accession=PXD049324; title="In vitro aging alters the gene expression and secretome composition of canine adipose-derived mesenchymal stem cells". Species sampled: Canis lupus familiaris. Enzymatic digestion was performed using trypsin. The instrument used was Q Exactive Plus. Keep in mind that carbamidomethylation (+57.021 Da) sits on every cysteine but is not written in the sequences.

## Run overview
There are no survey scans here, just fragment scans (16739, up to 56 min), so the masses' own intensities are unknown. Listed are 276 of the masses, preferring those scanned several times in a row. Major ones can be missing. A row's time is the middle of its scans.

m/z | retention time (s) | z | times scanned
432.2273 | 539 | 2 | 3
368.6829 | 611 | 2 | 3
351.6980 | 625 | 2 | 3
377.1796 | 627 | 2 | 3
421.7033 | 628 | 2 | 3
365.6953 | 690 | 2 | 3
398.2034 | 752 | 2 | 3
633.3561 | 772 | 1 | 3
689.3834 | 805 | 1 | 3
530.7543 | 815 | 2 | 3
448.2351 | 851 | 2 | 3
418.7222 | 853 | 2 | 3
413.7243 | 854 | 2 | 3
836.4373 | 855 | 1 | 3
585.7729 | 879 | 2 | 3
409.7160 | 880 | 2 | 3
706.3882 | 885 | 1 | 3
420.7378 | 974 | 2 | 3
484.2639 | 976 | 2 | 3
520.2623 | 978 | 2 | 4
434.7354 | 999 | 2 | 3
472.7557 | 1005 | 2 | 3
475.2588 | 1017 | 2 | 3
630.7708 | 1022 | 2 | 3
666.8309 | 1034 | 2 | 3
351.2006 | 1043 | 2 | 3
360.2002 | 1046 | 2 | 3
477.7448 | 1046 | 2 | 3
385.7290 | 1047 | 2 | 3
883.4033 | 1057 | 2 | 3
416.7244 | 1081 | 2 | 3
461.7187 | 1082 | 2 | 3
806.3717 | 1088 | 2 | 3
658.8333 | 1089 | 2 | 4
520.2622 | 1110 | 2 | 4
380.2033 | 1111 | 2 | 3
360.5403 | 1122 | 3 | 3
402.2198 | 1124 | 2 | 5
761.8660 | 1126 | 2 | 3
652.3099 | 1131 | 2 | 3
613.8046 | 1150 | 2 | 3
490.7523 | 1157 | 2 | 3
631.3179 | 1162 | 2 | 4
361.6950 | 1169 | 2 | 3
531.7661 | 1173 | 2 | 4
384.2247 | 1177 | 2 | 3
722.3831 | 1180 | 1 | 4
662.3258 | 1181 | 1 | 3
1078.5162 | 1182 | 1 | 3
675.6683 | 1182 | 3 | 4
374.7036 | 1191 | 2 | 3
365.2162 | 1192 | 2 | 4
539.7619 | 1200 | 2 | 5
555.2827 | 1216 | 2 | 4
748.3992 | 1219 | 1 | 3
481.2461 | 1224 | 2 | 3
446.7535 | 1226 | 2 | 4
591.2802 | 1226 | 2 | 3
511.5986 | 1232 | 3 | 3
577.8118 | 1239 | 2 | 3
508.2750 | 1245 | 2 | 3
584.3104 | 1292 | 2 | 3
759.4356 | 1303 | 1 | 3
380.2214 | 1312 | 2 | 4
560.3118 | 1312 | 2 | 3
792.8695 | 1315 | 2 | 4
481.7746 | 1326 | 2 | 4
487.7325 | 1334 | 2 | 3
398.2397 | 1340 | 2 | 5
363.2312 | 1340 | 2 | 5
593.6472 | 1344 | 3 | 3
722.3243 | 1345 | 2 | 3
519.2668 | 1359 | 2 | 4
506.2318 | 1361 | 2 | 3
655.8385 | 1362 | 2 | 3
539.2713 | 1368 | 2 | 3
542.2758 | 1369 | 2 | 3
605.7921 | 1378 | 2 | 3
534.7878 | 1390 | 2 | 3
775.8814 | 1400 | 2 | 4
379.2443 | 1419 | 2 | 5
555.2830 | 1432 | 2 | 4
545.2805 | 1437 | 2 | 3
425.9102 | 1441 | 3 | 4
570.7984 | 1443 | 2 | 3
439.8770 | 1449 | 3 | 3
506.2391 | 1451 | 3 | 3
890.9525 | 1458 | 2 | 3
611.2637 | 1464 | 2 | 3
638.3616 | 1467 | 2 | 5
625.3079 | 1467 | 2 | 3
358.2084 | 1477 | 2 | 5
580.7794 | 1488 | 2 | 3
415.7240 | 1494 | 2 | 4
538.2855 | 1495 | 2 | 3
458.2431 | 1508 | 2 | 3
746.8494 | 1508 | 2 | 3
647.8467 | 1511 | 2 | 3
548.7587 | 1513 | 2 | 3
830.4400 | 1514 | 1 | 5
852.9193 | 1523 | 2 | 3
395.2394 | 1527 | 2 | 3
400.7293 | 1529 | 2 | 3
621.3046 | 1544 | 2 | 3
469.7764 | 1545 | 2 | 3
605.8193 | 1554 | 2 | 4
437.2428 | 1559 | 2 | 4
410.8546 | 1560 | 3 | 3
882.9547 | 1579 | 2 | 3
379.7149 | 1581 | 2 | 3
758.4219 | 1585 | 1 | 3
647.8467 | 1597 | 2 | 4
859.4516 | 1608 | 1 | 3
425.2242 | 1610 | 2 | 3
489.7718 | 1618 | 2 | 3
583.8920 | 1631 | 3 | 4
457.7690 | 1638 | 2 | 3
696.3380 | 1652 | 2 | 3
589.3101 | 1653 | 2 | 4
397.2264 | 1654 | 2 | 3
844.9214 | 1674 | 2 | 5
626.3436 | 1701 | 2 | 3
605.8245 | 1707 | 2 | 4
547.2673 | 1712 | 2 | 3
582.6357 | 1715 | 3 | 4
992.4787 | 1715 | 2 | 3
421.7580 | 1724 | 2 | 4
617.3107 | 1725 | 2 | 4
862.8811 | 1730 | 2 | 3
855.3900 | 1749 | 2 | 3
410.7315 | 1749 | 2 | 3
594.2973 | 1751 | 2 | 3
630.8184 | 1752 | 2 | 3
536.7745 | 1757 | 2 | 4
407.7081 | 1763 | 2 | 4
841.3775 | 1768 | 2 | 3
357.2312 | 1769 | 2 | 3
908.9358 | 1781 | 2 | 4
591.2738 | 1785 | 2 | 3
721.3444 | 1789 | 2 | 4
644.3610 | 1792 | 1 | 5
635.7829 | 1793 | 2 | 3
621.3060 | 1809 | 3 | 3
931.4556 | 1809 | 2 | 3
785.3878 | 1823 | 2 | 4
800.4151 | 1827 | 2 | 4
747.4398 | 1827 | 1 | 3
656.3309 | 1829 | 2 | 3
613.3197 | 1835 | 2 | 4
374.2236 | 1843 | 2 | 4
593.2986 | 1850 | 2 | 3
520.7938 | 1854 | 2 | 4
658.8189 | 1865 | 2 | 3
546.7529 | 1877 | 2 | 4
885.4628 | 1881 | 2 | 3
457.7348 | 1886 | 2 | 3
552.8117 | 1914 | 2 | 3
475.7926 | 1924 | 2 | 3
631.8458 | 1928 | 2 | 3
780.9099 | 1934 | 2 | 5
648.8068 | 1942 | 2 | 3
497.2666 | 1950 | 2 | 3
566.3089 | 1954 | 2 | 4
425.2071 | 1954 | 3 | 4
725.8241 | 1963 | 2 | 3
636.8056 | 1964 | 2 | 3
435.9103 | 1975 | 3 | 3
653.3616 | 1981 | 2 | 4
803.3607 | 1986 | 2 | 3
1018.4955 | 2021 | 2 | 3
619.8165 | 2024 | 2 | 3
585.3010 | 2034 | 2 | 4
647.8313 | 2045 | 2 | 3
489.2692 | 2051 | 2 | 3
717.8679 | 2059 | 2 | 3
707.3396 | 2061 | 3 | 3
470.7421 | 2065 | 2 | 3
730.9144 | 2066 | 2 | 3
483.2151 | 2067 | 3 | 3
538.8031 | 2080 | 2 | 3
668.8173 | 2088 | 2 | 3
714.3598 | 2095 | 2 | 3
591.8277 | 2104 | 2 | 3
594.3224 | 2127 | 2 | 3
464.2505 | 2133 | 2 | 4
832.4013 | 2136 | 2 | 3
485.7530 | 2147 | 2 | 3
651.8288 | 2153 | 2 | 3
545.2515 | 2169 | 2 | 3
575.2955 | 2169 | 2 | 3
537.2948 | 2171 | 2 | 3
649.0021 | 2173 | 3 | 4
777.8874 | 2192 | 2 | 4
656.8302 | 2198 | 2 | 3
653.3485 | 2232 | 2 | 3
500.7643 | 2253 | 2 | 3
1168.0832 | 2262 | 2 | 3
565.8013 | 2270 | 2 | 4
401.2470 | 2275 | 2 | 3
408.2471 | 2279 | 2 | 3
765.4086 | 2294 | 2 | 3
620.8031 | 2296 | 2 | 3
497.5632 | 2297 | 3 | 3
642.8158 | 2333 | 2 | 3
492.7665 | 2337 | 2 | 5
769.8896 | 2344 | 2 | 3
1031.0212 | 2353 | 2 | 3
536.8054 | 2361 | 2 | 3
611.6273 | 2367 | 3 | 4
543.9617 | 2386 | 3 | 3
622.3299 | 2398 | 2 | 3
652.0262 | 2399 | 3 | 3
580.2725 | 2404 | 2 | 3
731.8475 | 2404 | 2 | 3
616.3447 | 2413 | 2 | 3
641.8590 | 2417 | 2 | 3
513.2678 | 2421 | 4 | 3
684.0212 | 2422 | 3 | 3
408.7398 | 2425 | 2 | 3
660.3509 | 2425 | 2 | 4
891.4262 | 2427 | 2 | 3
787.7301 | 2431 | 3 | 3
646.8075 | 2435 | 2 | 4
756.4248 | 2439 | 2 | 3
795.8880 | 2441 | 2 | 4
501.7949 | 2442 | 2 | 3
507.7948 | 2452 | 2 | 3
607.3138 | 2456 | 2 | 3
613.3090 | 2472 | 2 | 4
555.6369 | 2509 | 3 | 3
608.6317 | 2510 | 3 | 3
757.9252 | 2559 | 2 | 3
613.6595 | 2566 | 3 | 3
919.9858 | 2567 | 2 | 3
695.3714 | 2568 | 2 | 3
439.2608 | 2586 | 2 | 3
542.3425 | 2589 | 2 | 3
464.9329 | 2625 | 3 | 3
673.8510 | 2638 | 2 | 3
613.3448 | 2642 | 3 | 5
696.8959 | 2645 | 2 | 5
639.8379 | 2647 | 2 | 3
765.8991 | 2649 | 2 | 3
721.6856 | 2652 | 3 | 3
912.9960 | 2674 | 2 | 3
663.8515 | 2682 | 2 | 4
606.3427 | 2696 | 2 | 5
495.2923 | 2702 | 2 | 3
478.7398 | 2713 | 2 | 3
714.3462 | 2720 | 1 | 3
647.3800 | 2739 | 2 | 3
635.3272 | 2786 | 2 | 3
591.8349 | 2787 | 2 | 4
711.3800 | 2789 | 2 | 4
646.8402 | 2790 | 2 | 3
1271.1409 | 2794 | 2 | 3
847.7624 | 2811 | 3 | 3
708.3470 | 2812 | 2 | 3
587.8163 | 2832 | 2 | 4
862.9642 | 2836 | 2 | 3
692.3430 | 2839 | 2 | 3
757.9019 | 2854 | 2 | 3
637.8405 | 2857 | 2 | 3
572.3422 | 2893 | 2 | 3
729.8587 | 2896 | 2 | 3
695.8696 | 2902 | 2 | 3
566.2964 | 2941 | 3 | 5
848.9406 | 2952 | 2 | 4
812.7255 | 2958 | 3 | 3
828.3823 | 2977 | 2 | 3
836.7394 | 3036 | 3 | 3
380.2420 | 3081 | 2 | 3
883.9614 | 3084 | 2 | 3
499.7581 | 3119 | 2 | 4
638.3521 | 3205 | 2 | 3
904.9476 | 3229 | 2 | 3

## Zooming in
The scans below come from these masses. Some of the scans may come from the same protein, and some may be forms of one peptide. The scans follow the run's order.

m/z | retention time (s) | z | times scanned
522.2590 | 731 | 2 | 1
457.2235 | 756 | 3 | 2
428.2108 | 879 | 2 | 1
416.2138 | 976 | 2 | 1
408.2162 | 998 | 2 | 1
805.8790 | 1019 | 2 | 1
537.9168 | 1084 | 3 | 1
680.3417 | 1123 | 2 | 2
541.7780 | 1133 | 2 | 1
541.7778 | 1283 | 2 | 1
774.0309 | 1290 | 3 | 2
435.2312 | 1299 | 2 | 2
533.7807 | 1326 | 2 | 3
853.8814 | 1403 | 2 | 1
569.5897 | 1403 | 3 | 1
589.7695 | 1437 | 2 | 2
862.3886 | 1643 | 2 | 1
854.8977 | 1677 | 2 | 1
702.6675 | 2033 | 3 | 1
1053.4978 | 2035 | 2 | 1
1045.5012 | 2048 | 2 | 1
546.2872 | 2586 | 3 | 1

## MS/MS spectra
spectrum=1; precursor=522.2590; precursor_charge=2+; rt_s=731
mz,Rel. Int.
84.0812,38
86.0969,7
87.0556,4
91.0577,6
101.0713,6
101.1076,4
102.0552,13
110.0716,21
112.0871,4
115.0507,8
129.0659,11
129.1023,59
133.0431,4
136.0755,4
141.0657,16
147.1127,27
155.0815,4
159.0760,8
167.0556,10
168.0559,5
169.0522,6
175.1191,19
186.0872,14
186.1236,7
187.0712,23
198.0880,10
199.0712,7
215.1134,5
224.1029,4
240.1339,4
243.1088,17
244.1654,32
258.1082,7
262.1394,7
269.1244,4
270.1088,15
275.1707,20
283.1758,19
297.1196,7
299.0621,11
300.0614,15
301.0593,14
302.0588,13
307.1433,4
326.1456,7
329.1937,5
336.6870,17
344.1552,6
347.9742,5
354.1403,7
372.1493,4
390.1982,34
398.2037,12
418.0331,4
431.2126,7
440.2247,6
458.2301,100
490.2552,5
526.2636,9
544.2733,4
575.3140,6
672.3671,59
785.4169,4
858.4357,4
Proposed sequence: GGAGEPGKN[+0.9840]GAK, probability 99%
Assignments: 147.1127 [y1], 275.1707 [y3], 390.1982 [y4], 575.3140 [y6], 672.3671 [y7], 336.6870 [y7++], 858.4357 [y9], 115.0507 [b2], 186.0872 [b3], 243.1088 [b4], 372.1493 [b5], 129.1023 [y1-H2O], 354.1403 [b5-H2O], 87.0556 [a2], 215.1134 [a4], 344.1552 [a5], 258.1082 [internal AGE], 283.1758 [internal PGK], 398.2037 [internal PGKN[+0.9840]], 526.2636 [internal PGKN[+0.9840]GA], 84.0812 [imm K-NH3], 101.1076 [imm K], 102.0552 [imm E]

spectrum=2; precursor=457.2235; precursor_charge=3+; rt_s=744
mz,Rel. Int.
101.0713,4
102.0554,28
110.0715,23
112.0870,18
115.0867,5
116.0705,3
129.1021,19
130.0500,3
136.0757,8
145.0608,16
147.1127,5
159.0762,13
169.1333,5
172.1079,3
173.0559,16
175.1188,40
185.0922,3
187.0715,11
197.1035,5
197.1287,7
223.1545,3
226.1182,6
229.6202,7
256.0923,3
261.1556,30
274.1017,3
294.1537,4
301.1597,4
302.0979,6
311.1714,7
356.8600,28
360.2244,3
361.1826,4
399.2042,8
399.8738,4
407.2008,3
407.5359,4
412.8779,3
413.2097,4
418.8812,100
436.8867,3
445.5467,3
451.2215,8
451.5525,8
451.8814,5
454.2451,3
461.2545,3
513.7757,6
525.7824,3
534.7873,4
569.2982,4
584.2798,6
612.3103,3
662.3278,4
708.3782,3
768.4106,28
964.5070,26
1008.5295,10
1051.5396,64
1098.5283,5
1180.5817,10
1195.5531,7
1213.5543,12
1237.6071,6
Proposed sequence: DGESGRPGRPGER, probability 98%
Assignments: 175.1188 [y1], 361.1826 [y3], 229.6202 [y4++], 768.4106 [y7], 534.7873 [y10++], 356.8600 [y10+++], 399.8738 [y11+++], 418.8812 [y12+++], 173.0559 [b2], 302.0979 [b3], 1195.5531 [b12], 454.2451 [y8-NH3++], 964.5070 [y9-NH3], 1051.5396 [y10-NH3], 525.7824 [y10-H2O++], 1180.5817 [y11-NH3], 1237.6071 [y12-NH3], 145.0608 [a2], 274.1017 [a3], 451.2215 [parent-H2O+++], 451.5525 [parent-NH3+++], 301.1597 [internal SGR], 102.0554 [imm E], 112.0870 [imm R-NH3]

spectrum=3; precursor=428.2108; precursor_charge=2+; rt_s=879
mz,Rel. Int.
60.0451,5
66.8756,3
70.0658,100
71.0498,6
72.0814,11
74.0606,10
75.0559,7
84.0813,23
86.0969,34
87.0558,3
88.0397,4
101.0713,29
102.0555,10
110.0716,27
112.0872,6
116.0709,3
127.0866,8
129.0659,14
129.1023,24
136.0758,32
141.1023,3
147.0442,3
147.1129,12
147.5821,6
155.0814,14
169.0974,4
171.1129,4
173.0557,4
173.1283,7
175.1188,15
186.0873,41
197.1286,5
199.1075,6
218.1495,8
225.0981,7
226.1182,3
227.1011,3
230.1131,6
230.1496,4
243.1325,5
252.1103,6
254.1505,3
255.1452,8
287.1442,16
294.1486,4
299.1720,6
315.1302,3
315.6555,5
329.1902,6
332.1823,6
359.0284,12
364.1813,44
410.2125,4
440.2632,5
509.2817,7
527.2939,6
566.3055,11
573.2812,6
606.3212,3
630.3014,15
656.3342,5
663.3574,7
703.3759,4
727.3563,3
Proposed sequence: GAPGPM[+15.9949]GPR, probability 85%; or GAPGP[+15.9949]MGPR, probability 10%
Localization is not certain.
Assignments for the leading candidate: 175.1188 [y1], 329.1902 [y3], 573.2812 [y5], 287.1442 [y5++], 630.3014 [y6], 315.6555 [y6++], 727.3563 [y7], 364.1813 [y7++], 129.0659 [b2], 226.1182 [b3], 255.1452 [y2-NH3], 509.2817 [y5-CH4SO], 566.3055 [y6-CH4SO], 663.3574 [y7-CH4SO], 332.1823 [y7-CH4SO++], 101.0713 [a2], 70.0658 [imm P], 112.0872 [imm R-NH3]

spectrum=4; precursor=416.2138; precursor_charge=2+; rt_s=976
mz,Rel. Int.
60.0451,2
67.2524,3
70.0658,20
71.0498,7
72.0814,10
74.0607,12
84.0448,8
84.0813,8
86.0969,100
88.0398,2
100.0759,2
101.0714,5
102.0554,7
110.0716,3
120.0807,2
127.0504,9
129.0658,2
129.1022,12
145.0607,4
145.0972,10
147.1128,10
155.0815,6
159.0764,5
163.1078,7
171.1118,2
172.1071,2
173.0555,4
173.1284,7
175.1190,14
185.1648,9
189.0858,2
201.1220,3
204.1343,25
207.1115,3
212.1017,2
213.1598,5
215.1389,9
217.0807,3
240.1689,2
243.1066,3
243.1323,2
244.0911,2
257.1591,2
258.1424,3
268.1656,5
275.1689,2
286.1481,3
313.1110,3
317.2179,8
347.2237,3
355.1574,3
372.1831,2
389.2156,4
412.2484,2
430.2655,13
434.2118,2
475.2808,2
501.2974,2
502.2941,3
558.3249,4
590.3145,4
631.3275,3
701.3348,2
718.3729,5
Proposed sequence: GDTGAP[+15.9949]GLK, probability 75%; or something unlisted, probability 25%
Assignments: 147.1128 [y1], 317.2179 [y3], 430.2655 [y4], 501.2974 [y5], 558.3249 [y6], 173.0555 [b2], 129.1022 [y1-H2O], 313.1110 [b4-H2O], 145.0607 [a2], 70.0658 [imm P], 74.0607 [imm T], 84.0813 [imm K-NH3], 86.0969 [imm L/I], 88.0398 [imm D]

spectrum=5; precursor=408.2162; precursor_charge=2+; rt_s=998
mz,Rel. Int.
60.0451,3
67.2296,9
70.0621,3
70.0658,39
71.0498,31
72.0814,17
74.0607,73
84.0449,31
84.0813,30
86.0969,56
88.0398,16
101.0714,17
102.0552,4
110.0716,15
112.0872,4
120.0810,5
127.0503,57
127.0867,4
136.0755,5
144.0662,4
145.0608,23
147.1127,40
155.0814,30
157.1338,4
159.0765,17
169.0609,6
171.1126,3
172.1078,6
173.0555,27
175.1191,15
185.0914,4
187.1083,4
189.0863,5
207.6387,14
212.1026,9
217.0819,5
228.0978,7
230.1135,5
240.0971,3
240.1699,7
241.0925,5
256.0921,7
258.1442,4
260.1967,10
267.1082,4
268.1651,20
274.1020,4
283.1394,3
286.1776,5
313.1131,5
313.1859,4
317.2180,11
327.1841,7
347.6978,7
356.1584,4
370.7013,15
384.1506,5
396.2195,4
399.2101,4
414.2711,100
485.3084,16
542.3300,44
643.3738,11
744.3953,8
Proposed sequence: GDTGAPGLK, probability 99%
Assignments: 147.1127 [y1], 260.1967 [y2], 317.2180 [y3], 414.2711 [y4], 207.6387 [y4++], 485.3084 [y5], 542.3300 [y6], 643.3738 [y7], 173.0555 [b2], 274.1020 [b3], 313.1859 [y7-H2O++], 370.7013 [y8-H2O++], 256.0921 [b3-H2O], 313.1131 [b4-H2O], 384.1506 [b5-H2O], 145.0608 [a2], 399.2101 [parent-H2O++], 127.0867 [internal PG-CO], 155.0814 [internal PG], 159.0765 [internal TG], 171.1126 [internal GL], 189.0863 [internal DT-CO], 212.1026 [internal TGA-H2O], 217.0819 [internal DT], 230.1135 [internal TGA], 268.1651 [internal PGL], 283.1394 [internal GAPG], 70.0658 [imm P], 74.0607 [imm T], 84.0813 [imm K-NH3], 86.0969 [imm L/I], 88.0398 [imm D]

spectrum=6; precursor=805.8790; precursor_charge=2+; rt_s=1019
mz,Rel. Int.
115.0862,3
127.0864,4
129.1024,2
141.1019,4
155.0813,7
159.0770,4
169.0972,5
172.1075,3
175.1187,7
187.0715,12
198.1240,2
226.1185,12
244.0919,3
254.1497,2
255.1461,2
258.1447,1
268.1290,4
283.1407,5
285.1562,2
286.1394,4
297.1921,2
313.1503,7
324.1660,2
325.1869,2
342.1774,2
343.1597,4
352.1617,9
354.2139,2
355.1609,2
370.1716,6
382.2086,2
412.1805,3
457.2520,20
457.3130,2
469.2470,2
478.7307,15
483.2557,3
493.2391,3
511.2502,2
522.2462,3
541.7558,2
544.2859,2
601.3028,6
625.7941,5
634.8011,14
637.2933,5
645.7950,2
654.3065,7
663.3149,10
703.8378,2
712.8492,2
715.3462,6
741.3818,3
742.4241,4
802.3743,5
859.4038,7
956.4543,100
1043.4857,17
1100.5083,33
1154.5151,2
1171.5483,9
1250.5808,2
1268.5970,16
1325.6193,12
Proposed sequence: GEVGPAGSPGSNGSPGQR, probability 99%
Assignments: 175.1187 [y1], 457.2520 [y4], 544.2859 [y5], 601.3028 [y6], 715.3462 [y7], 802.3743 [y8], 859.4038 [y9], 956.4543 [y10], 478.7307 [y10++], 1043.4857 [y11], 522.2462 [y11++], 1100.5083 [y12], 1171.5483 [y13], 1268.5970 [y14], 634.8011 [y14++], 1325.6193 [y15], 663.3149 [y15++], 712.8492 [y16++], 187.0715 [b2], 286.1394 [b3], 343.1597 [b4], 511.2502 [b6], 1154.5151 [b14], 541.7558 [y12-H2O++], 1250.5808 [y14-H2O], 625.7941 [y14-H2O++], 654.3065 [y15-H2O++], 703.8378 [y16-H2O++], 268.1290 [b3-H2O], 493.2391 [b6-H2O], 637.2933 [b8-H2O], 159.0770 [a2], 258.1447 [a3], 483.2557 [a6], 127.0864 [internal GP-CO], 141.1019 [internal PA-CO], 155.0813 [internal GP], 169.0972 [internal PA], 226.1185 [internal GPA], 254.1497 [internal VGP], 283.1407 [internal PGQ], 313.1503 [internal PAGS], 325.1869 [internal VGPA], 370.1716 [internal SPGQ]

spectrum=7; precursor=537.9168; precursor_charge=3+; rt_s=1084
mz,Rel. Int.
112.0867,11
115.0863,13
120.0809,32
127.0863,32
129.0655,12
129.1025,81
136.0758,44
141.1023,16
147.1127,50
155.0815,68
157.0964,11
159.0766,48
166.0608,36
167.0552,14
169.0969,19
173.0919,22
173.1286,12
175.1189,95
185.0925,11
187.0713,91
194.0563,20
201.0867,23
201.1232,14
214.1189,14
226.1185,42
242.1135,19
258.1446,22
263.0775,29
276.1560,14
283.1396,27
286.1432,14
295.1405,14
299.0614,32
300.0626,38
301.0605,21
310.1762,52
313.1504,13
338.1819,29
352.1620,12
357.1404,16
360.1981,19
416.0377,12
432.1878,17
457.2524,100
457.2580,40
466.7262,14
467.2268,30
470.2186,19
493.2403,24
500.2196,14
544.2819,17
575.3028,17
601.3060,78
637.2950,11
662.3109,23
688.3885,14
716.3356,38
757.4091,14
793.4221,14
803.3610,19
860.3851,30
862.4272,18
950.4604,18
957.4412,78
Relative to scan 6, the neutral mass is about 0.99 Da heavier. The peaks in common include scan 6's b2, b3, y1, y4, y5 and y6. Moved by the same mass: scan 6's y7 to 716.3356, y8 to 803.3610, y9 to 860.3851, y10 to 957.4412.
Proposed sequence: GEVGPAGSPGSN[+0.9840]GSPGQR, probability 99%
Assignments: 175.1189 [y1], 360.1981 [y3], 457.2524 [y4], 544.2819 [y5], 601.3060 [y6], 716.3356 [y7], 803.3610 [y8], 860.3851 [y9], 957.4412 [y10], 187.0713 [b2], 286.1432 [b3], 470.2186 [y10-H2O++], 493.2403 [b6-H2O], 637.2950 [b8-H2O], 159.0766 [a2], 258.1446 [a3], 226.1185 [internal GPA], 242.1135 [internal GSP], 283.1396 [internal PGQ], 313.1504 [internal PAGS], 357.1404 [internal PGSN[+0.9840]], 467.2268 [internal PAGSPG], 112.0867 [imm R-NH3]

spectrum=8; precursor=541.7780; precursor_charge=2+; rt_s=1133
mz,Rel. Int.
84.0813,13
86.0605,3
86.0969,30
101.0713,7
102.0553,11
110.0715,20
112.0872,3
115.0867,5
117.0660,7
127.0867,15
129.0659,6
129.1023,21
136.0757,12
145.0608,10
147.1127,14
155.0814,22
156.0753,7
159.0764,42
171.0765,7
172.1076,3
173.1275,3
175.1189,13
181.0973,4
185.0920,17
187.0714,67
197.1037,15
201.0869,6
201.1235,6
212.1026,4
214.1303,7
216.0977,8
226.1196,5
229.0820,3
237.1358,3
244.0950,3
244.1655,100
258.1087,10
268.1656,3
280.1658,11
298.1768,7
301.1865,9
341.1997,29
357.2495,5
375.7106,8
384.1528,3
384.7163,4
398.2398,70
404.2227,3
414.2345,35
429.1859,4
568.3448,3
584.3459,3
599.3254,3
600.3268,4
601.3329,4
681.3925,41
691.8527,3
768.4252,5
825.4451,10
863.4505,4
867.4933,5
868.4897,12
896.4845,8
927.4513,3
Proposed sequence: GEAGSP[+15.9949]GIPGPK, probability 55%; or GEAGSPGIP[+15.9949]GPK, probability 20%; or something unlisted, probability 25%
Localization is not certain.
Assignments for the leading candidate: 147.1127 [y1], 244.1655 [y2], 301.1865 [y3], 398.2398 [y4], 568.3448 [y6], 681.3925 [y7], 341.1997 [y7++], 768.4252 [y8], 384.7163 [y8++], 825.4451 [y9], 896.4845 [y10], 187.0714 [b2], 258.1087 [b3], 129.1023 [y1-H2O], 375.7106 [y8-H2O++], 404.2227 [y9-H2O++], 384.1528 [b5-H2O], 159.0764 [a2], 101.0713 [internal AG-CO], 117.0660 [internal GS-CO], 127.0867 [internal PG-CO], 129.0659 [internal AG], 145.0608 [internal GS], 155.0814 [internal PG], 171.0765 [internal P[+15.9949]G], 201.0869 [internal EA], 216.0977 [internal AGS], 268.1656 [internal GIP], 84.0813 [imm K-NH3], 86.0969 [imm L/I], 102.0553 [imm E]

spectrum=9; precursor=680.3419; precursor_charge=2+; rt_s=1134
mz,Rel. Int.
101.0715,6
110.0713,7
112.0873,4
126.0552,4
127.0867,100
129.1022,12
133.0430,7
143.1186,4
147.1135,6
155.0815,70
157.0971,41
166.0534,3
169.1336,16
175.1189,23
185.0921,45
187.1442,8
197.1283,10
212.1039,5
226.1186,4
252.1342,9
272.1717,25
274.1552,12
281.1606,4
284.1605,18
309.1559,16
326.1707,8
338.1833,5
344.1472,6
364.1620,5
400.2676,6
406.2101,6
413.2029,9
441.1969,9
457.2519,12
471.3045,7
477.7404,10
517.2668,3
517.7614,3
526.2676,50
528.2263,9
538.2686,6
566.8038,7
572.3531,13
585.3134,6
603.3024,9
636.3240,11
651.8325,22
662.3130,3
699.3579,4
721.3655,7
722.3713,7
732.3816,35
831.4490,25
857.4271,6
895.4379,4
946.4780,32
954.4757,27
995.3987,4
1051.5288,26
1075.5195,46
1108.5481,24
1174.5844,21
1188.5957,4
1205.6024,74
Proposed sequence: GPPGPPGTNGAPGQR, probability 99%
Assignments: 175.1189 [y1], 457.2519 [y4], 585.3134 [y6], 699.3579 [y7], 857.4271 [y9], 954.4757 [y10], 477.7404 [y10++], 1051.5288 [y11], 526.2676 [y11++], 1108.5481 [y12], 1205.6024 [y13], 603.3024 [y13++], 651.8325 [y14++], 155.0815 [b2], 252.1342 [b3], 309.1559 [b4], 406.2101 [b5], 517.2668 [y11-H2O++], 127.0867 [a2], 281.1606 [a4], 226.1186 [internal GAP], 101.0715 [imm Q], 112.0873 [imm R-NH3]

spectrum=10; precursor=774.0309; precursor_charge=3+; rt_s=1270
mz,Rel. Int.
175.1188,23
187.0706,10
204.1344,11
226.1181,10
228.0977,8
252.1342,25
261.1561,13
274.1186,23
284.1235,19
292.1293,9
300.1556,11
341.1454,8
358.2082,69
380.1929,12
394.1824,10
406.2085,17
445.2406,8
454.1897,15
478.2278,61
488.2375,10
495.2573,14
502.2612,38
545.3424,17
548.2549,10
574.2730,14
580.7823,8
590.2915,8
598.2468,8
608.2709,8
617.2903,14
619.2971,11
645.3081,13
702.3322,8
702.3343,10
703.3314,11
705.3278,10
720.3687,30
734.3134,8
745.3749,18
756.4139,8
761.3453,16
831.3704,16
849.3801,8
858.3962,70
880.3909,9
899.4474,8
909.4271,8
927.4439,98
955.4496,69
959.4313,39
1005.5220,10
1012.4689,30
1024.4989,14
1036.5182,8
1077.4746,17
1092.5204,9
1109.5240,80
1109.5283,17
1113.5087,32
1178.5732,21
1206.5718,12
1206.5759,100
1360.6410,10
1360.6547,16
Proposed sequence: GEPGPQGHAGAPGPPGPPGSN[+0.9840]GSPGGK selected as M+1, probability 90%
Assignments: 204.1344 [y2], 261.1561 [y3], 358.2082 [y4], 445.2406 [y5], 502.2612 [y6], 617.2903 [y7], 761.3453 [y9], 858.3962 [y10], 955.4496 [y11], 478.2278 [y11++], 1012.4689 [y12], 1109.5240 [y13], 1206.5759 [y14], 1360.6547 [y16], 187.0706 [b2], 284.1235 [b3], 341.1454 [b4], 831.3704 [b9], 959.4313 [b11], 1113.5087 [b13], 645.3081 [b15-H2O++], 226.1181 [internal PQ], 252.1342 [internal PGP], 380.1929 [internal PGPQ], 394.1824 [internal QGHA], 406.2085 [internal PGPPG], 548.2549 [internal PQGHAG], 574.2730 [internal PGPQGH]

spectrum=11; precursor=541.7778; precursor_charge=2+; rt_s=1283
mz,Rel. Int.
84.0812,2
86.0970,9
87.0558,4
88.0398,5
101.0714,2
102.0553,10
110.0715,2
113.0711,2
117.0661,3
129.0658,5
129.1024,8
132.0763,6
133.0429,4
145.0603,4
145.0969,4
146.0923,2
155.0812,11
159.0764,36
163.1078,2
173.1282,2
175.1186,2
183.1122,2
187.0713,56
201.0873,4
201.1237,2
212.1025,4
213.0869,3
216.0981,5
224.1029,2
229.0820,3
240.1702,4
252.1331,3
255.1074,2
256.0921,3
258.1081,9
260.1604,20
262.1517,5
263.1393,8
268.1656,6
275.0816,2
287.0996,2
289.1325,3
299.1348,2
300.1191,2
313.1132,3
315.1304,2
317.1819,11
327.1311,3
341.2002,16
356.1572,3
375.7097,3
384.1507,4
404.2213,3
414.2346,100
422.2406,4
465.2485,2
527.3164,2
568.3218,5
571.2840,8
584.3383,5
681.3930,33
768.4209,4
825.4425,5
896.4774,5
Proposed sequence: GEAGSPGIPGP[+15.9949]K, probability 75%; or something unlisted, probability 25%
Assignments: 260.1604 [y2], 317.1819 [y3], 414.2346 [y4], 527.3164 [y5], 584.3383 [y6], 681.3930 [y7], 341.2002 [y7++], 768.4209 [y8], 825.4425 [y9], 896.4774 [y10], 187.0713 [b2], 258.1081 [b3], 315.1304 [b4], 129.1024 [y1-H2O], 375.7097 [y8-H2O++], 404.2213 [y9-H2O++], 384.1507 [b5-H2O], 159.0764 [a2], 101.0714 [internal AG-CO], 117.0661 [internal GS-CO], 129.0658 [internal AG], 145.0603 [internal GS], 155.0812 [internal PG], 201.0873 [internal EA], 216.0981 [internal AGS], 268.1656 [internal PGI], 299.1348 [internal GSPG], 422.2406 [internal PGIPG], 84.0812 [imm K-NH3], 86.0970 [imm L/I], 102.0553 [imm E]

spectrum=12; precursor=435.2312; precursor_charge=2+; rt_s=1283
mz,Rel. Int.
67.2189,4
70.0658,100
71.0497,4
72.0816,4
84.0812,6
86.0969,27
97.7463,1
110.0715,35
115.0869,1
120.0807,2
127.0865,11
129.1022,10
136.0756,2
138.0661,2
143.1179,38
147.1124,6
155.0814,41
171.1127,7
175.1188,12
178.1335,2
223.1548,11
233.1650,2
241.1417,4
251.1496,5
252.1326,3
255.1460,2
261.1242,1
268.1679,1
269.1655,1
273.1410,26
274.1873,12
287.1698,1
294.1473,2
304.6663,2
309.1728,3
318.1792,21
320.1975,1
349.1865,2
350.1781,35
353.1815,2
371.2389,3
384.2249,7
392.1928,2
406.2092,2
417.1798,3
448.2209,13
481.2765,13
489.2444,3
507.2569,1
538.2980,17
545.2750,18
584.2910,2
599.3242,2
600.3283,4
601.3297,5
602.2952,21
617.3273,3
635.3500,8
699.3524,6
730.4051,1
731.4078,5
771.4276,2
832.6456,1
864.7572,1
Proposed sequence: GLPGPPGM[+15.9949]K, probability 99%
Assignments: 147.1124 [y1], 294.1473 [y2], 448.2209 [y4], 545.2750 [y5], 273.1410 [y5++], 602.2952 [y6], 699.3524 [y7], 350.1781 [y7++], 171.1127 [b2], 268.1679 [b3], 129.1022 [y1-H2O], 287.1698 [y3-CH4SO], 384.2249 [y4-CH4SO], 481.2765 [y5-CH4SO], 241.1417 [y5-CH4SO++], 538.2980 [y6-CH4SO], 635.3500 [y7-CH4SO], 318.1792 [y7-CH4SO++], 143.1179 [a2], 127.0865 [internal PG-CO], 155.0814 [internal PG], 252.1326 [internal PGP], 349.1865 [internal PGPP], 406.2092 [internal PGPPG], 70.0658 [imm P], 84.0812 [imm K-NH3], 86.0969 [imm L/I]

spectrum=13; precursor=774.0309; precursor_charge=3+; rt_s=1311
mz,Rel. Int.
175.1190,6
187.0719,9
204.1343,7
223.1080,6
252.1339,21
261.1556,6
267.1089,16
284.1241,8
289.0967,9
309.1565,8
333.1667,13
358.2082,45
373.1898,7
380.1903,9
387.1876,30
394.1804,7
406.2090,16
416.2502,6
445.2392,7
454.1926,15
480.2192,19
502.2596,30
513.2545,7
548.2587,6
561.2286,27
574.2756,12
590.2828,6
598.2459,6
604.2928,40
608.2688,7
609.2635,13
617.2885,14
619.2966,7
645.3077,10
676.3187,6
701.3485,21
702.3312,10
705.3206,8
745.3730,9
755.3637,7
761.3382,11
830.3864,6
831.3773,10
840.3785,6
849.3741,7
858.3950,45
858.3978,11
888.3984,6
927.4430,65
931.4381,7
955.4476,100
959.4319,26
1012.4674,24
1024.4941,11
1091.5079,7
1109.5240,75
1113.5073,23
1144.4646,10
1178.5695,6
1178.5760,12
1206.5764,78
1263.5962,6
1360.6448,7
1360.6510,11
Proposed sequence: GEPGPQGHAGAPGPPGPPGSN[+0.9840]GSPGGK selected as M+1, probability 90%
Assignments: 204.1343 [y2], 261.1556 [y3], 358.2082 [y4], 445.2392 [y5], 502.2596 [y6], 617.2885 [y7], 761.3382 [y9], 858.3950 [y10], 955.4476 [y11], 1012.4674 [y12], 1109.5240 [y13], 1206.5764 [y14], 1263.5962 [y15], 1360.6510 [y16], 187.0719 [b2], 284.1241 [b3], 831.3773 [b9], 888.3984 [b10], 959.4319 [b11], 480.2192 [b11++], 1113.5073 [b13], 840.3785 [y10-H2O], 1091.5079 [y13-H2O], 645.3077 [b15-H2O++], 931.4381 [a11], 252.1339 [internal PGP], 309.1565 [internal GPPG], 380.1903 [internal PGPQ], 394.1804 [internal QGHA], 406.2090 [internal PGPPG], 454.1926 [internal PPGSN[+0.9840]], 548.2587 [internal PQGHAG], 574.2756 [internal PGPQGH]

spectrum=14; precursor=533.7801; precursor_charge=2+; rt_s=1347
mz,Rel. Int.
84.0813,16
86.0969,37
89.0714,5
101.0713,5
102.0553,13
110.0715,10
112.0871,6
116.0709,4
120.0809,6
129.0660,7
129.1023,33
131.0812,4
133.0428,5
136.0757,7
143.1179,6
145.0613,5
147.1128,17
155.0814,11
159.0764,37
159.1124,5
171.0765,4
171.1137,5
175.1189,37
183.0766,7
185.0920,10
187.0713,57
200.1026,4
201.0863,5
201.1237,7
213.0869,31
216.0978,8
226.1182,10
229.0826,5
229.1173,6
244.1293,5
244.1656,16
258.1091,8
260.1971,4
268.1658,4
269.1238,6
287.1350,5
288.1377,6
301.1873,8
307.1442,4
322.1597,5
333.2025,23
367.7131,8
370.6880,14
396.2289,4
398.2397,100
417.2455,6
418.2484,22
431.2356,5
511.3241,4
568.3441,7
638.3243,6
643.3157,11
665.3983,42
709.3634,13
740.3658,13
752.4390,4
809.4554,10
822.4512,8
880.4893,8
Proposed sequence: GEAGSPGIPGPK, probability 99%
Assignments: 147.1128 [y1], 244.1656 [y2], 301.1873 [y3], 398.2397 [y4], 511.3241 [y5], 568.3441 [y6], 665.3983 [y7], 333.2025 [y7++], 809.4554 [y9], 880.4893 [y10], 187.0713 [b2], 258.1091 [b3], 129.1023 [y1-H2O], 367.7131 [y8-H2O++], 396.2289 [y9-H2O++], 159.0764 [a2], 101.0713 [internal AG-CO], 129.0660 [internal AG], 143.1179 [internal GI-CO], 145.0613 [internal GS], 155.0814 [internal PG], 171.1137 [internal GI], 183.0766 [internal EA-H2O], 185.0920 [internal SP], 201.0863 [internal EA], 216.0978 [internal AGS], 268.1658 [internal PGI], 84.0813 [imm K-NH3], 86.0969 [imm L/I], 102.0553 [imm E]

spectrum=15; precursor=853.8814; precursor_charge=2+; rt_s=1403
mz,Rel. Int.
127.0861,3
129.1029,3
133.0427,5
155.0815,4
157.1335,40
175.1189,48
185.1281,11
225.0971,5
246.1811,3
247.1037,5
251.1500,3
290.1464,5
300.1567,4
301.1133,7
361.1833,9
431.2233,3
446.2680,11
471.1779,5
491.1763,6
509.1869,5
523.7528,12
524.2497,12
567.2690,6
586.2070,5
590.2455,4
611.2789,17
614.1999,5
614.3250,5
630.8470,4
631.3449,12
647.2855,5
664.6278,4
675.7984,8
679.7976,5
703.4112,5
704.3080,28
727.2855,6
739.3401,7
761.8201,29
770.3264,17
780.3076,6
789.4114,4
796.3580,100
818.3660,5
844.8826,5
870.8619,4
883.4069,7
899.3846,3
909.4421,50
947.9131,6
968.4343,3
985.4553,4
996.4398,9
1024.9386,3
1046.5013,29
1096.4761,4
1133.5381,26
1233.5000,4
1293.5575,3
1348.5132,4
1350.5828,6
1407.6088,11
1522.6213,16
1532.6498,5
Proposed sequence: AIDGGCSHLGQSYADR, probability 99%
Assignments: 175.1189 [y1], 290.1464 [y2], 361.1833 [y3], 524.2497 [y4], 611.2789 [y5], 739.3401 [y6], 796.3580 [y7], 909.4421 [y8], 1046.5013 [y9], 523.7528 [y9++], 1133.5381 [y10], 567.2690 [y10++], 1293.5575 [y11], 647.2855 [y11++], 1350.5828 [y12], 675.7984 [y12++], 1407.6088 [y13], 704.3080 [y13++], 1522.6213 [y14], 761.8201 [y14++], 818.3660 [y15++], 185.1281 [b2], 300.1567 [b3], 968.4343 [b10], 1096.4761 [b11], 1532.6498 [b15], 780.3076 [b8-H2O], 157.1335 [a2], 844.8826 [parent-H2O++], 225.0971 [internal SH], 251.1500 [internal HL], 133.0427 [imm C(cam)]

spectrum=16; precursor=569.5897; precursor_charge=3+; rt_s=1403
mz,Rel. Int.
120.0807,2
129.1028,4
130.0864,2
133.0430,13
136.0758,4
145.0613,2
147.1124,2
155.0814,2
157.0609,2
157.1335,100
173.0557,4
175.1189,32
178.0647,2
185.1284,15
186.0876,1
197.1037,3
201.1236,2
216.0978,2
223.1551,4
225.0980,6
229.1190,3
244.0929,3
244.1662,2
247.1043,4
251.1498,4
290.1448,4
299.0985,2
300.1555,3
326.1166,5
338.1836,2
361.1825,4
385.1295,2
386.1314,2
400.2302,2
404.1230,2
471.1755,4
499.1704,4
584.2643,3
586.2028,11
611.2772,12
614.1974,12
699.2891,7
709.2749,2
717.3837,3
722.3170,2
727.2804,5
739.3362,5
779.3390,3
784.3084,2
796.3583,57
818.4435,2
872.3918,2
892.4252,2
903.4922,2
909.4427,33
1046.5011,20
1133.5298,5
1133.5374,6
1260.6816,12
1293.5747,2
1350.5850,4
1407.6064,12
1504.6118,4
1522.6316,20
Same neutral mass as scan 15, at another charge and at about the same time. Recurring here: scan 15's y7, y8, y9, y10, y11, y12, y13 and y14.
Proposed sequence: AIDGGCSHLGQSYADR, probability 99%
Assignments: 175.1189 [y1], 290.1448 [y2], 361.1825 [y3], 611.2772 [y5], 739.3362 [y6], 796.3583 [y7], 909.4427 [y8], 1046.5011 [y9], 1133.5298 [y10], 1293.5747 [y11], 1350.5850 [y12], 1407.6064 [y13], 1522.6316 [y14], 185.1284 [b2], 300.1555 [b3], 722.3170 [y6-NH3], 779.3390 [y7-NH3], 1504.6118 [y14-H2O], 157.1335 [a2], 145.0613 [internal DG-CO], 173.0557 [internal DG], 186.0876 [internal GQ], 197.1037 [internal SH-CO], 201.1236 [internal ID-CO], 216.0978 [internal QS], 223.1551 [internal HL-CO], 225.0980 [internal SH], 229.1190 [internal ID], 251.1498 [internal HL], 338.1836 [internal SHL], 385.1295 [internal CSH], 133.0430 [imm C(cam)], 136.0758 [imm Y]

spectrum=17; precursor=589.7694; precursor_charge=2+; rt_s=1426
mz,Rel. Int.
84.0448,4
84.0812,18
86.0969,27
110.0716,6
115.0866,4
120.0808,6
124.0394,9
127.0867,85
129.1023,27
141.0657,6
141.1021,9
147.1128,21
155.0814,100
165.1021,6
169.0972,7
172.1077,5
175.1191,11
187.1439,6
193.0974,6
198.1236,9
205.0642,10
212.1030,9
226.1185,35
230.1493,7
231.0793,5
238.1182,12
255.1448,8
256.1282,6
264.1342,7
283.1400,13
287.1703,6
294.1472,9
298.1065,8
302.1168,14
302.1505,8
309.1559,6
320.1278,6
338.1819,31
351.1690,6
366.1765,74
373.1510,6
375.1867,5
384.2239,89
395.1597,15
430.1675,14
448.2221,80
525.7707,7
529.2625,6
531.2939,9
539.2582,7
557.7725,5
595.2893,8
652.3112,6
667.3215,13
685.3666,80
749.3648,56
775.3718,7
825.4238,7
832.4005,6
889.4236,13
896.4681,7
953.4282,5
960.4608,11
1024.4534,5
Proposed sequence: GPAGM[+15.9949]PGFPGM[+15.9949]K, probability 99%
Assignments: 147.1128 [y1], 294.1472 [y2], 351.1690 [y3], 448.2221 [y4], 595.2893 [y5], 652.3112 [y6], 749.3648 [y7], 375.1867 [y7++], 953.4282 [y9], 1024.4534 [y10], 155.0814 [b2], 226.1185 [b3], 283.1400 [b4], 129.1023 [y1-H2O], 230.1493 [y2-CH4SO], 287.1703 [y3-CH4SO], 384.2239 [y4-CH4SO], 531.2939 [y5-CH4SO], 685.3666 [y7-CH4SO], 832.4005 [y8-CH4SO], 889.4236 [y9-CH4SO], 960.4608 [y10-CH4SO], 366.1765 [b5-CH4SO], 667.3215 [b8-CH4SO], 127.0867 [a2], 198.1236 [a3], 255.1448 [a4], 557.7725 [parent-CH4SO++], 141.1021 [internal PA-CO], 169.0972 [internal PA], 205.0642 [internal GM[+15.9949]], 302.1168 [internal GM[+15.9949]P], 302.1505 [internal PGF], 373.1510 [internal PAGM[+15.9949]], 84.0812 [imm K-NH3], 120.0808 [imm F]

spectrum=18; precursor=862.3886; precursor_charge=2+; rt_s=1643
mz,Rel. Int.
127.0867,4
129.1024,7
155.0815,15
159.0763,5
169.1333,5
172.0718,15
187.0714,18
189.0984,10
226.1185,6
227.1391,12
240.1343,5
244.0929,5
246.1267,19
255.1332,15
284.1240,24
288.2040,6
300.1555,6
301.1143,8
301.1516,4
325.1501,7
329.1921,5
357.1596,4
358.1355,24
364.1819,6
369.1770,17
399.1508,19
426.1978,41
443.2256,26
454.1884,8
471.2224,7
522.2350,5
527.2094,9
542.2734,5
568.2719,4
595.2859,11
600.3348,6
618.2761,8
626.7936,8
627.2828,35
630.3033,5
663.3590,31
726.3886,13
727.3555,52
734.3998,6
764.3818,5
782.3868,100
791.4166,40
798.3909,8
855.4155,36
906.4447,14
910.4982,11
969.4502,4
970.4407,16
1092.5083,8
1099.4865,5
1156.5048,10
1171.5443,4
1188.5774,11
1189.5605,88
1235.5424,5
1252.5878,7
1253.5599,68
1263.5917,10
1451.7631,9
Compared with scan 3, the neutral mass is about 868.36 Da heavier. Shared peaks include scan 3's y3, y6 and y7.
Proposed sequence: GENGLPGEN[+0.9840]GAPGPM[+15.9949]GPR, probability 75%; or GENGLPGEN[+0.9840]GAP[+15.9949]GPMGPR, probability 10%; or GENGLPGEN[+0.9840]GAPGP[+15.9949]MGPR, probability 10%
Localization is not certain.
Assignments for the leading candidate: 329.1921 [y3], 630.3033 [y6], 727.3555 [y7], 798.3909 [y8], 855.4155 [y9], 970.4407 [y10], 1099.4865 [y11], 1156.5048 [y12], 1253.5599 [y13], 627.2828 [y13++], 187.0714 [b2], 301.1143 [b3], 358.1355 [b4], 471.2224 [b5], 568.2719 [b6], 663.3590 [y7-CH4SO], 734.3998 [y8-CH4SO], 791.4166 [y9-CH4SO], 906.4447 [y10-CH4SO], 1092.5083 [y12-CH4SO], 1189.5605 [y13-CH4SO], 1235.5424 [y13-H2O], 595.2859 [y13-CH4SO++], 618.2761 [y13-H2O++], 454.1884 [b5-NH3], 159.0763 [a2], 443.2256 [a5], 226.1185 [internal GAP], 244.0929 [internal N[+0.9840]GA], 284.1240 [internal PGE], 399.1508 [internal PGEN[+0.9840]], 527.2094 [internal PGEN[+0.9840]GA]

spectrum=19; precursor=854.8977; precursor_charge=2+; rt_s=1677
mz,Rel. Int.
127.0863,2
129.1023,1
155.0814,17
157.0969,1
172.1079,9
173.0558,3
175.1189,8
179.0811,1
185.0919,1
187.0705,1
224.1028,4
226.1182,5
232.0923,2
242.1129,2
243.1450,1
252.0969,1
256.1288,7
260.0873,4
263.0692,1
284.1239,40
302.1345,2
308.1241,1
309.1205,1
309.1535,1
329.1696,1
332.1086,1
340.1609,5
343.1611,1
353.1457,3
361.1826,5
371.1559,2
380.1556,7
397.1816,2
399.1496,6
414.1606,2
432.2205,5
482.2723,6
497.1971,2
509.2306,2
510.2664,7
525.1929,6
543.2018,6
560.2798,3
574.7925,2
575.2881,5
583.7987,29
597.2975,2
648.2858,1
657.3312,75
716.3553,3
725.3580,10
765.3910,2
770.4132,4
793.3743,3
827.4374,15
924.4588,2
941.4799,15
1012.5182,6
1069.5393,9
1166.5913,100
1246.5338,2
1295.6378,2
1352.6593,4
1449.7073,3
Proposed sequence: DGSPGEPGANGLPGAAGER, probability 99%
Assignments: 175.1189 [y1], 361.1826 [y3], 432.2205 [y4], 560.2798 [y6], 657.3312 [y7], 770.4132 [y8], 827.4374 [y9], 941.4799 [y10], 1012.5182 [y11], 1069.5393 [y12], 1166.5913 [y13], 583.7987 [y13++], 1295.6378 [y14], 1352.6593 [y15], 1449.7073 [y16], 725.3580 [y16++], 173.0558 [b2], 260.0873 [b3], 414.1606 [b5], 543.2018 [b6], 924.4588 [y10-NH3], 574.7925 [y13-H2O++], 575.2881 [y13-NH3++], 716.3553 [y16-H2O++], 525.1929 [b6-H2O], 232.0923 [a3], 127.0863 [internal PG-CO], 155.0814 [internal PG], 157.0969 [internal SP-CO], 185.0919 [internal SP], 187.0705 [internal GE], 224.1028 [internal GSP-H2O], 226.1182 [internal PGA], 242.1129 [internal GSP], 284.1239 [internal PGE], 340.1609 [internal PGAN], 371.1559 [internal SPGE], 397.1816 [internal PGANG], 510.2664 [internal PGANGL]

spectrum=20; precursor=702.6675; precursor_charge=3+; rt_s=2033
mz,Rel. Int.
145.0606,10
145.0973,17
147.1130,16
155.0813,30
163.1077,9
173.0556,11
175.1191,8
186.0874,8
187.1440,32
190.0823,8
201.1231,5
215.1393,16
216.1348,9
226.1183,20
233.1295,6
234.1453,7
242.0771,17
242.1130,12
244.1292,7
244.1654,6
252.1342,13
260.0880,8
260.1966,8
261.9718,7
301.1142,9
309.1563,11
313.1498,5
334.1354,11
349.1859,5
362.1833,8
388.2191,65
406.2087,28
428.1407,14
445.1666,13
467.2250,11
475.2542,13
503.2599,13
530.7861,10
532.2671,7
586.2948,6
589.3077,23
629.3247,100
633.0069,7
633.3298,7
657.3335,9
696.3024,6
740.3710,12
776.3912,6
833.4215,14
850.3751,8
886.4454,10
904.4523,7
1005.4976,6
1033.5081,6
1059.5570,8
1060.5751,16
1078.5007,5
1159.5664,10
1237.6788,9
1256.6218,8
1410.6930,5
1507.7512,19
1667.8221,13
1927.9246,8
Proposed sequence: GSDGQPGPPGPPGTAGFPGSP[+15.9949]GAK, probability 55%; or something unlisted, probability 45%
Assignments: 147.1130 [y1], 388.2191 [y4], 475.2542 [y5], 532.2671 [y6], 629.3247 [y7], 776.3912 [y8], 833.4215 [y9], 904.4523 [y10], 1005.4976 [y11], 503.2599 [y11++], 1159.5664 [y13], 1256.6218 [y14], 657.3335 [y15++], 1410.6930 [y16], 1507.7512 [y17], 145.0606 [b2], 260.0880 [b3], 445.1666 [b5], 696.3024 [b8], 850.3751 [b10], 201.1231 [y2-NH3], 886.4454 [y10-H2O], 242.0771 [b3-H2O], 428.1407 [b5-NH3], 155.0813 [internal PG], 173.0556 [internal DG], 186.0874 [internal GQ], 226.1183 [internal QP], 242.1130 [internal PGS], 252.1342 [internal PGP], 301.1142 [internal DGQ], 309.1563 [internal GPPG], 349.1859 [internal PGPP], 406.2087 [internal PGPPG]

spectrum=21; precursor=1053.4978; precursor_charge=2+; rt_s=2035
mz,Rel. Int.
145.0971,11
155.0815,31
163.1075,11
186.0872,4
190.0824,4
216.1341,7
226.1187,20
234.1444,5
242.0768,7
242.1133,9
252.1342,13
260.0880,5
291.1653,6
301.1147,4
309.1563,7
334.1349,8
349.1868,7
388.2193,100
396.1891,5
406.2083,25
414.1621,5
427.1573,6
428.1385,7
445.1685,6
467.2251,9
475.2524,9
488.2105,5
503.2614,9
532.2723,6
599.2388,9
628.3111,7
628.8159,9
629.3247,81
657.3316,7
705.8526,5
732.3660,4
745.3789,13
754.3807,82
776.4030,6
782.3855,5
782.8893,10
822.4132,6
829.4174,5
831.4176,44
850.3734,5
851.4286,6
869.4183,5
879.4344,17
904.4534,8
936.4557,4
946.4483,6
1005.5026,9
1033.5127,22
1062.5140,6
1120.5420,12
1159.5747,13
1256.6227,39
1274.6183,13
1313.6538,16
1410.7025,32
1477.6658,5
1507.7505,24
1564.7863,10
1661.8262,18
Proposed sequence: unidentified

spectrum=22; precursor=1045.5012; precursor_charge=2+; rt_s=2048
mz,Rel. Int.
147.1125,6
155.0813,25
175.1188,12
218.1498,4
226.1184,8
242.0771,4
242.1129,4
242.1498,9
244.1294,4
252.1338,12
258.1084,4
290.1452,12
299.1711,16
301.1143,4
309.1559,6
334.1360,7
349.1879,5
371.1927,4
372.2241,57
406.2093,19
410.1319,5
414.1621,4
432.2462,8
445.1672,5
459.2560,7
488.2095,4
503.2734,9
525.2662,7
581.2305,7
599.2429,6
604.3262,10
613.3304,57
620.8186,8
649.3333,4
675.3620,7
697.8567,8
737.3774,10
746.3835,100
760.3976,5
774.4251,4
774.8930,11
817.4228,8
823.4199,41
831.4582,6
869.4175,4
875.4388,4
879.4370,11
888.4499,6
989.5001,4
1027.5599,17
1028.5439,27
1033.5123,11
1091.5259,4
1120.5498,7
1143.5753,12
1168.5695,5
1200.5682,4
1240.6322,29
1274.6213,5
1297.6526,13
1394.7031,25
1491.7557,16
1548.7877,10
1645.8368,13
Proposed sequence: GSDGQPGPPGPPGTAGFPGSPGAK, probability 99%
Assignments: 147.1125 [y1], 218.1498 [y2], 372.2241 [y4], 459.2560 [y5], 613.3304 [y7], 760.3976 [y8], 817.4228 [y9], 888.4499 [y10], 989.5001 [y11], 1143.5753 [y13], 1240.6322 [y14], 620.8186 [y14++], 1297.6526 [y15], 649.3333 [y15++], 1394.7031 [y16], 697.8567 [y16++], 1491.7557 [y17], 746.3835 [y17++], 1548.7877 [y18], 774.8930 [y18++], 1645.8368 [y19], 823.4199 [y19++], 445.1672 [b5], 599.2429 [b7], 737.3774 [y17-H2O++], 242.0771 [b3-H2O], 581.2305 [b7-H2O], 155.0813 [internal PG], 226.1184 [internal QP], 242.1129 [internal PGS], 252.1338 [internal PGP], 301.1143 [internal DGQ], 309.1559 [internal GPPG], 349.1879 [internal PGPP], 406.2093 [internal PGPPG]

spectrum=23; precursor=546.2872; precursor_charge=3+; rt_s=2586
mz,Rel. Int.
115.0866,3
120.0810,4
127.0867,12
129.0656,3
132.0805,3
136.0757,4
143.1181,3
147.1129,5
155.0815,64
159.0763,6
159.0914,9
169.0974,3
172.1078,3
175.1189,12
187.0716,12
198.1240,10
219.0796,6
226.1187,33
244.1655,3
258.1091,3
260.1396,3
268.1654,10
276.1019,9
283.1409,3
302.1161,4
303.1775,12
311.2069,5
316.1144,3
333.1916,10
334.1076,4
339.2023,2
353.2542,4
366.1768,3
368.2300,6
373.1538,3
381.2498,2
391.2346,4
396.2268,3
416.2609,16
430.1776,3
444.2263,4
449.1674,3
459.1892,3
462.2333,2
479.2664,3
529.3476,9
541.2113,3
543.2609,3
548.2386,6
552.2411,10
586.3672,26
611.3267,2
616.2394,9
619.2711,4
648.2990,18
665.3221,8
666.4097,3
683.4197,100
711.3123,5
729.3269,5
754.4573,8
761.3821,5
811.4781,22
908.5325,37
Proposed sequence: GEM[+15.9949]GPAGIPGAPGLIGAR, probability 99%
Assignments: 175.1189 [y1], 303.1775 [y3], 416.2609 [y4], 529.3476 [y5], 586.3672 [y6], 683.4197 [y7], 754.4573 [y8], 811.4781 [y9], 908.5325 [y10], 187.0716 [b2], 334.1076 [b3], 616.2394 [b7], 729.3269 [b8], 541.2113 [b6-H2O], 552.2411 [b7-CH4SO], 665.3221 [b8-CH4SO], 711.3123 [b8-H2O], 159.0763 [a2], 127.0867 [internal GP-CO], 129.0656 [internal AG], 155.0815 [internal GP], 169.0974 [internal PA], 226.1187 [internal GPA], 268.1654 [internal GIP], 283.1409 [internal GPAG], 302.1161 [internal M[+15.9949]GP], 339.2023 [internal PAGI], 373.1538 [internal M[+15.9949]GPA], 381.2498 [internal PGLI]
Likely also present: M[+15.9949]ATEVAADALGEEWK, 3+, precursor 546.26. Ions: 147.1129 [y1], 219.0796 [b2], 333.1916 [y2], 449.1674 [b4], 462.2333 [y3], 548.2386 [b5], 619.2711 [b6], 648.2990 [y5], 761.3821 [y6]

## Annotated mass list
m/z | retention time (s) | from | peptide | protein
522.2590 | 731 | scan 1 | GGAGEPGKN[+0.9840]GAK | COL3A1
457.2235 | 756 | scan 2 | DGESGRPGRPGER | COL3A1
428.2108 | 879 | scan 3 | GAPGPM[+15.9949]GPR (site uncertain) | COL3A1
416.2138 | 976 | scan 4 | GDTGAP[+15.9949]GLK (uncertain) | COL3A1, if the peptide is right
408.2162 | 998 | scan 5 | GDTGAPGLK | COL3A1
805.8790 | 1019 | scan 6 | GEVGPAGSPGSNGSPGQR | COL3A1
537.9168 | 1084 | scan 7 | GEVGPAGSPGSN[+0.9840]GSPGQR | COL3A1
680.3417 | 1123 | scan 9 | GPPGPPGTNGAPGQR | COL3A1
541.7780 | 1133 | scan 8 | GEAGSP[+15.9949]GIPGPK (uncertain) | COL3A1, if the peptide is right
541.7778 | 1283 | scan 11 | GEAGSPGIPGP[+15.9949]K (uncertain) | COL3A1, if the peptide is right
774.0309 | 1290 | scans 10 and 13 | GEPGPQGHAGAPGPPGPPGSN[+0.9840]GSPGGK selected as M+1 | COL3A1
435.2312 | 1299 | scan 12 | GLPGPPGM[+15.9949]K | COL3A1
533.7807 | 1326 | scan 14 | GEAGSPGIPGPK | COL3A1
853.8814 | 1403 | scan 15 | AIDGGCSHLGQSYADR | COL3A1
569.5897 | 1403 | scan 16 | AIDGGCSHLGQSYADR | COL3A1
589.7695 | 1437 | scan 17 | GPAGM[+15.9949]PGFPGM[+15.9949]K | COL3A1
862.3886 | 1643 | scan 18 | GENGLPGEN[+0.9840]GAPGPM[+15.9949]GPR (site uncertain) | COL3A1
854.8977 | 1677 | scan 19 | DGSPGEPGANGLPGAAGER | COL3A1
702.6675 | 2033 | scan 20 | GSDGQPGPPGPPGTAGFPGSP[+15.9949]GAK (uncertain) | COL3A1, if the peptide is right
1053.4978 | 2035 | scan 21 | unknown | -
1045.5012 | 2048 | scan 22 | GSDGQPGPPGPPGTAGFPGSPGAK | COL3A1
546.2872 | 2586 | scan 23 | GEM[+15.9949]GPAGIPGAPGLIGAR | COL3A1

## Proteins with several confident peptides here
- Scans 1, 2, 3, 5, 6, 7, 9, 10, 12, 13, 14, 15, 16, 17, 18, 19, 22 and 23: 15 peptides of Collagen type III alpha 1 chain (COL3A1, A0A8C0MYN9). These scans cover residues 27-42, 230-263, 276-302, 327-440, 450-461 and 467-485 of its 1465 residues. Scans 4, 8, 11 and 20 may belong here too.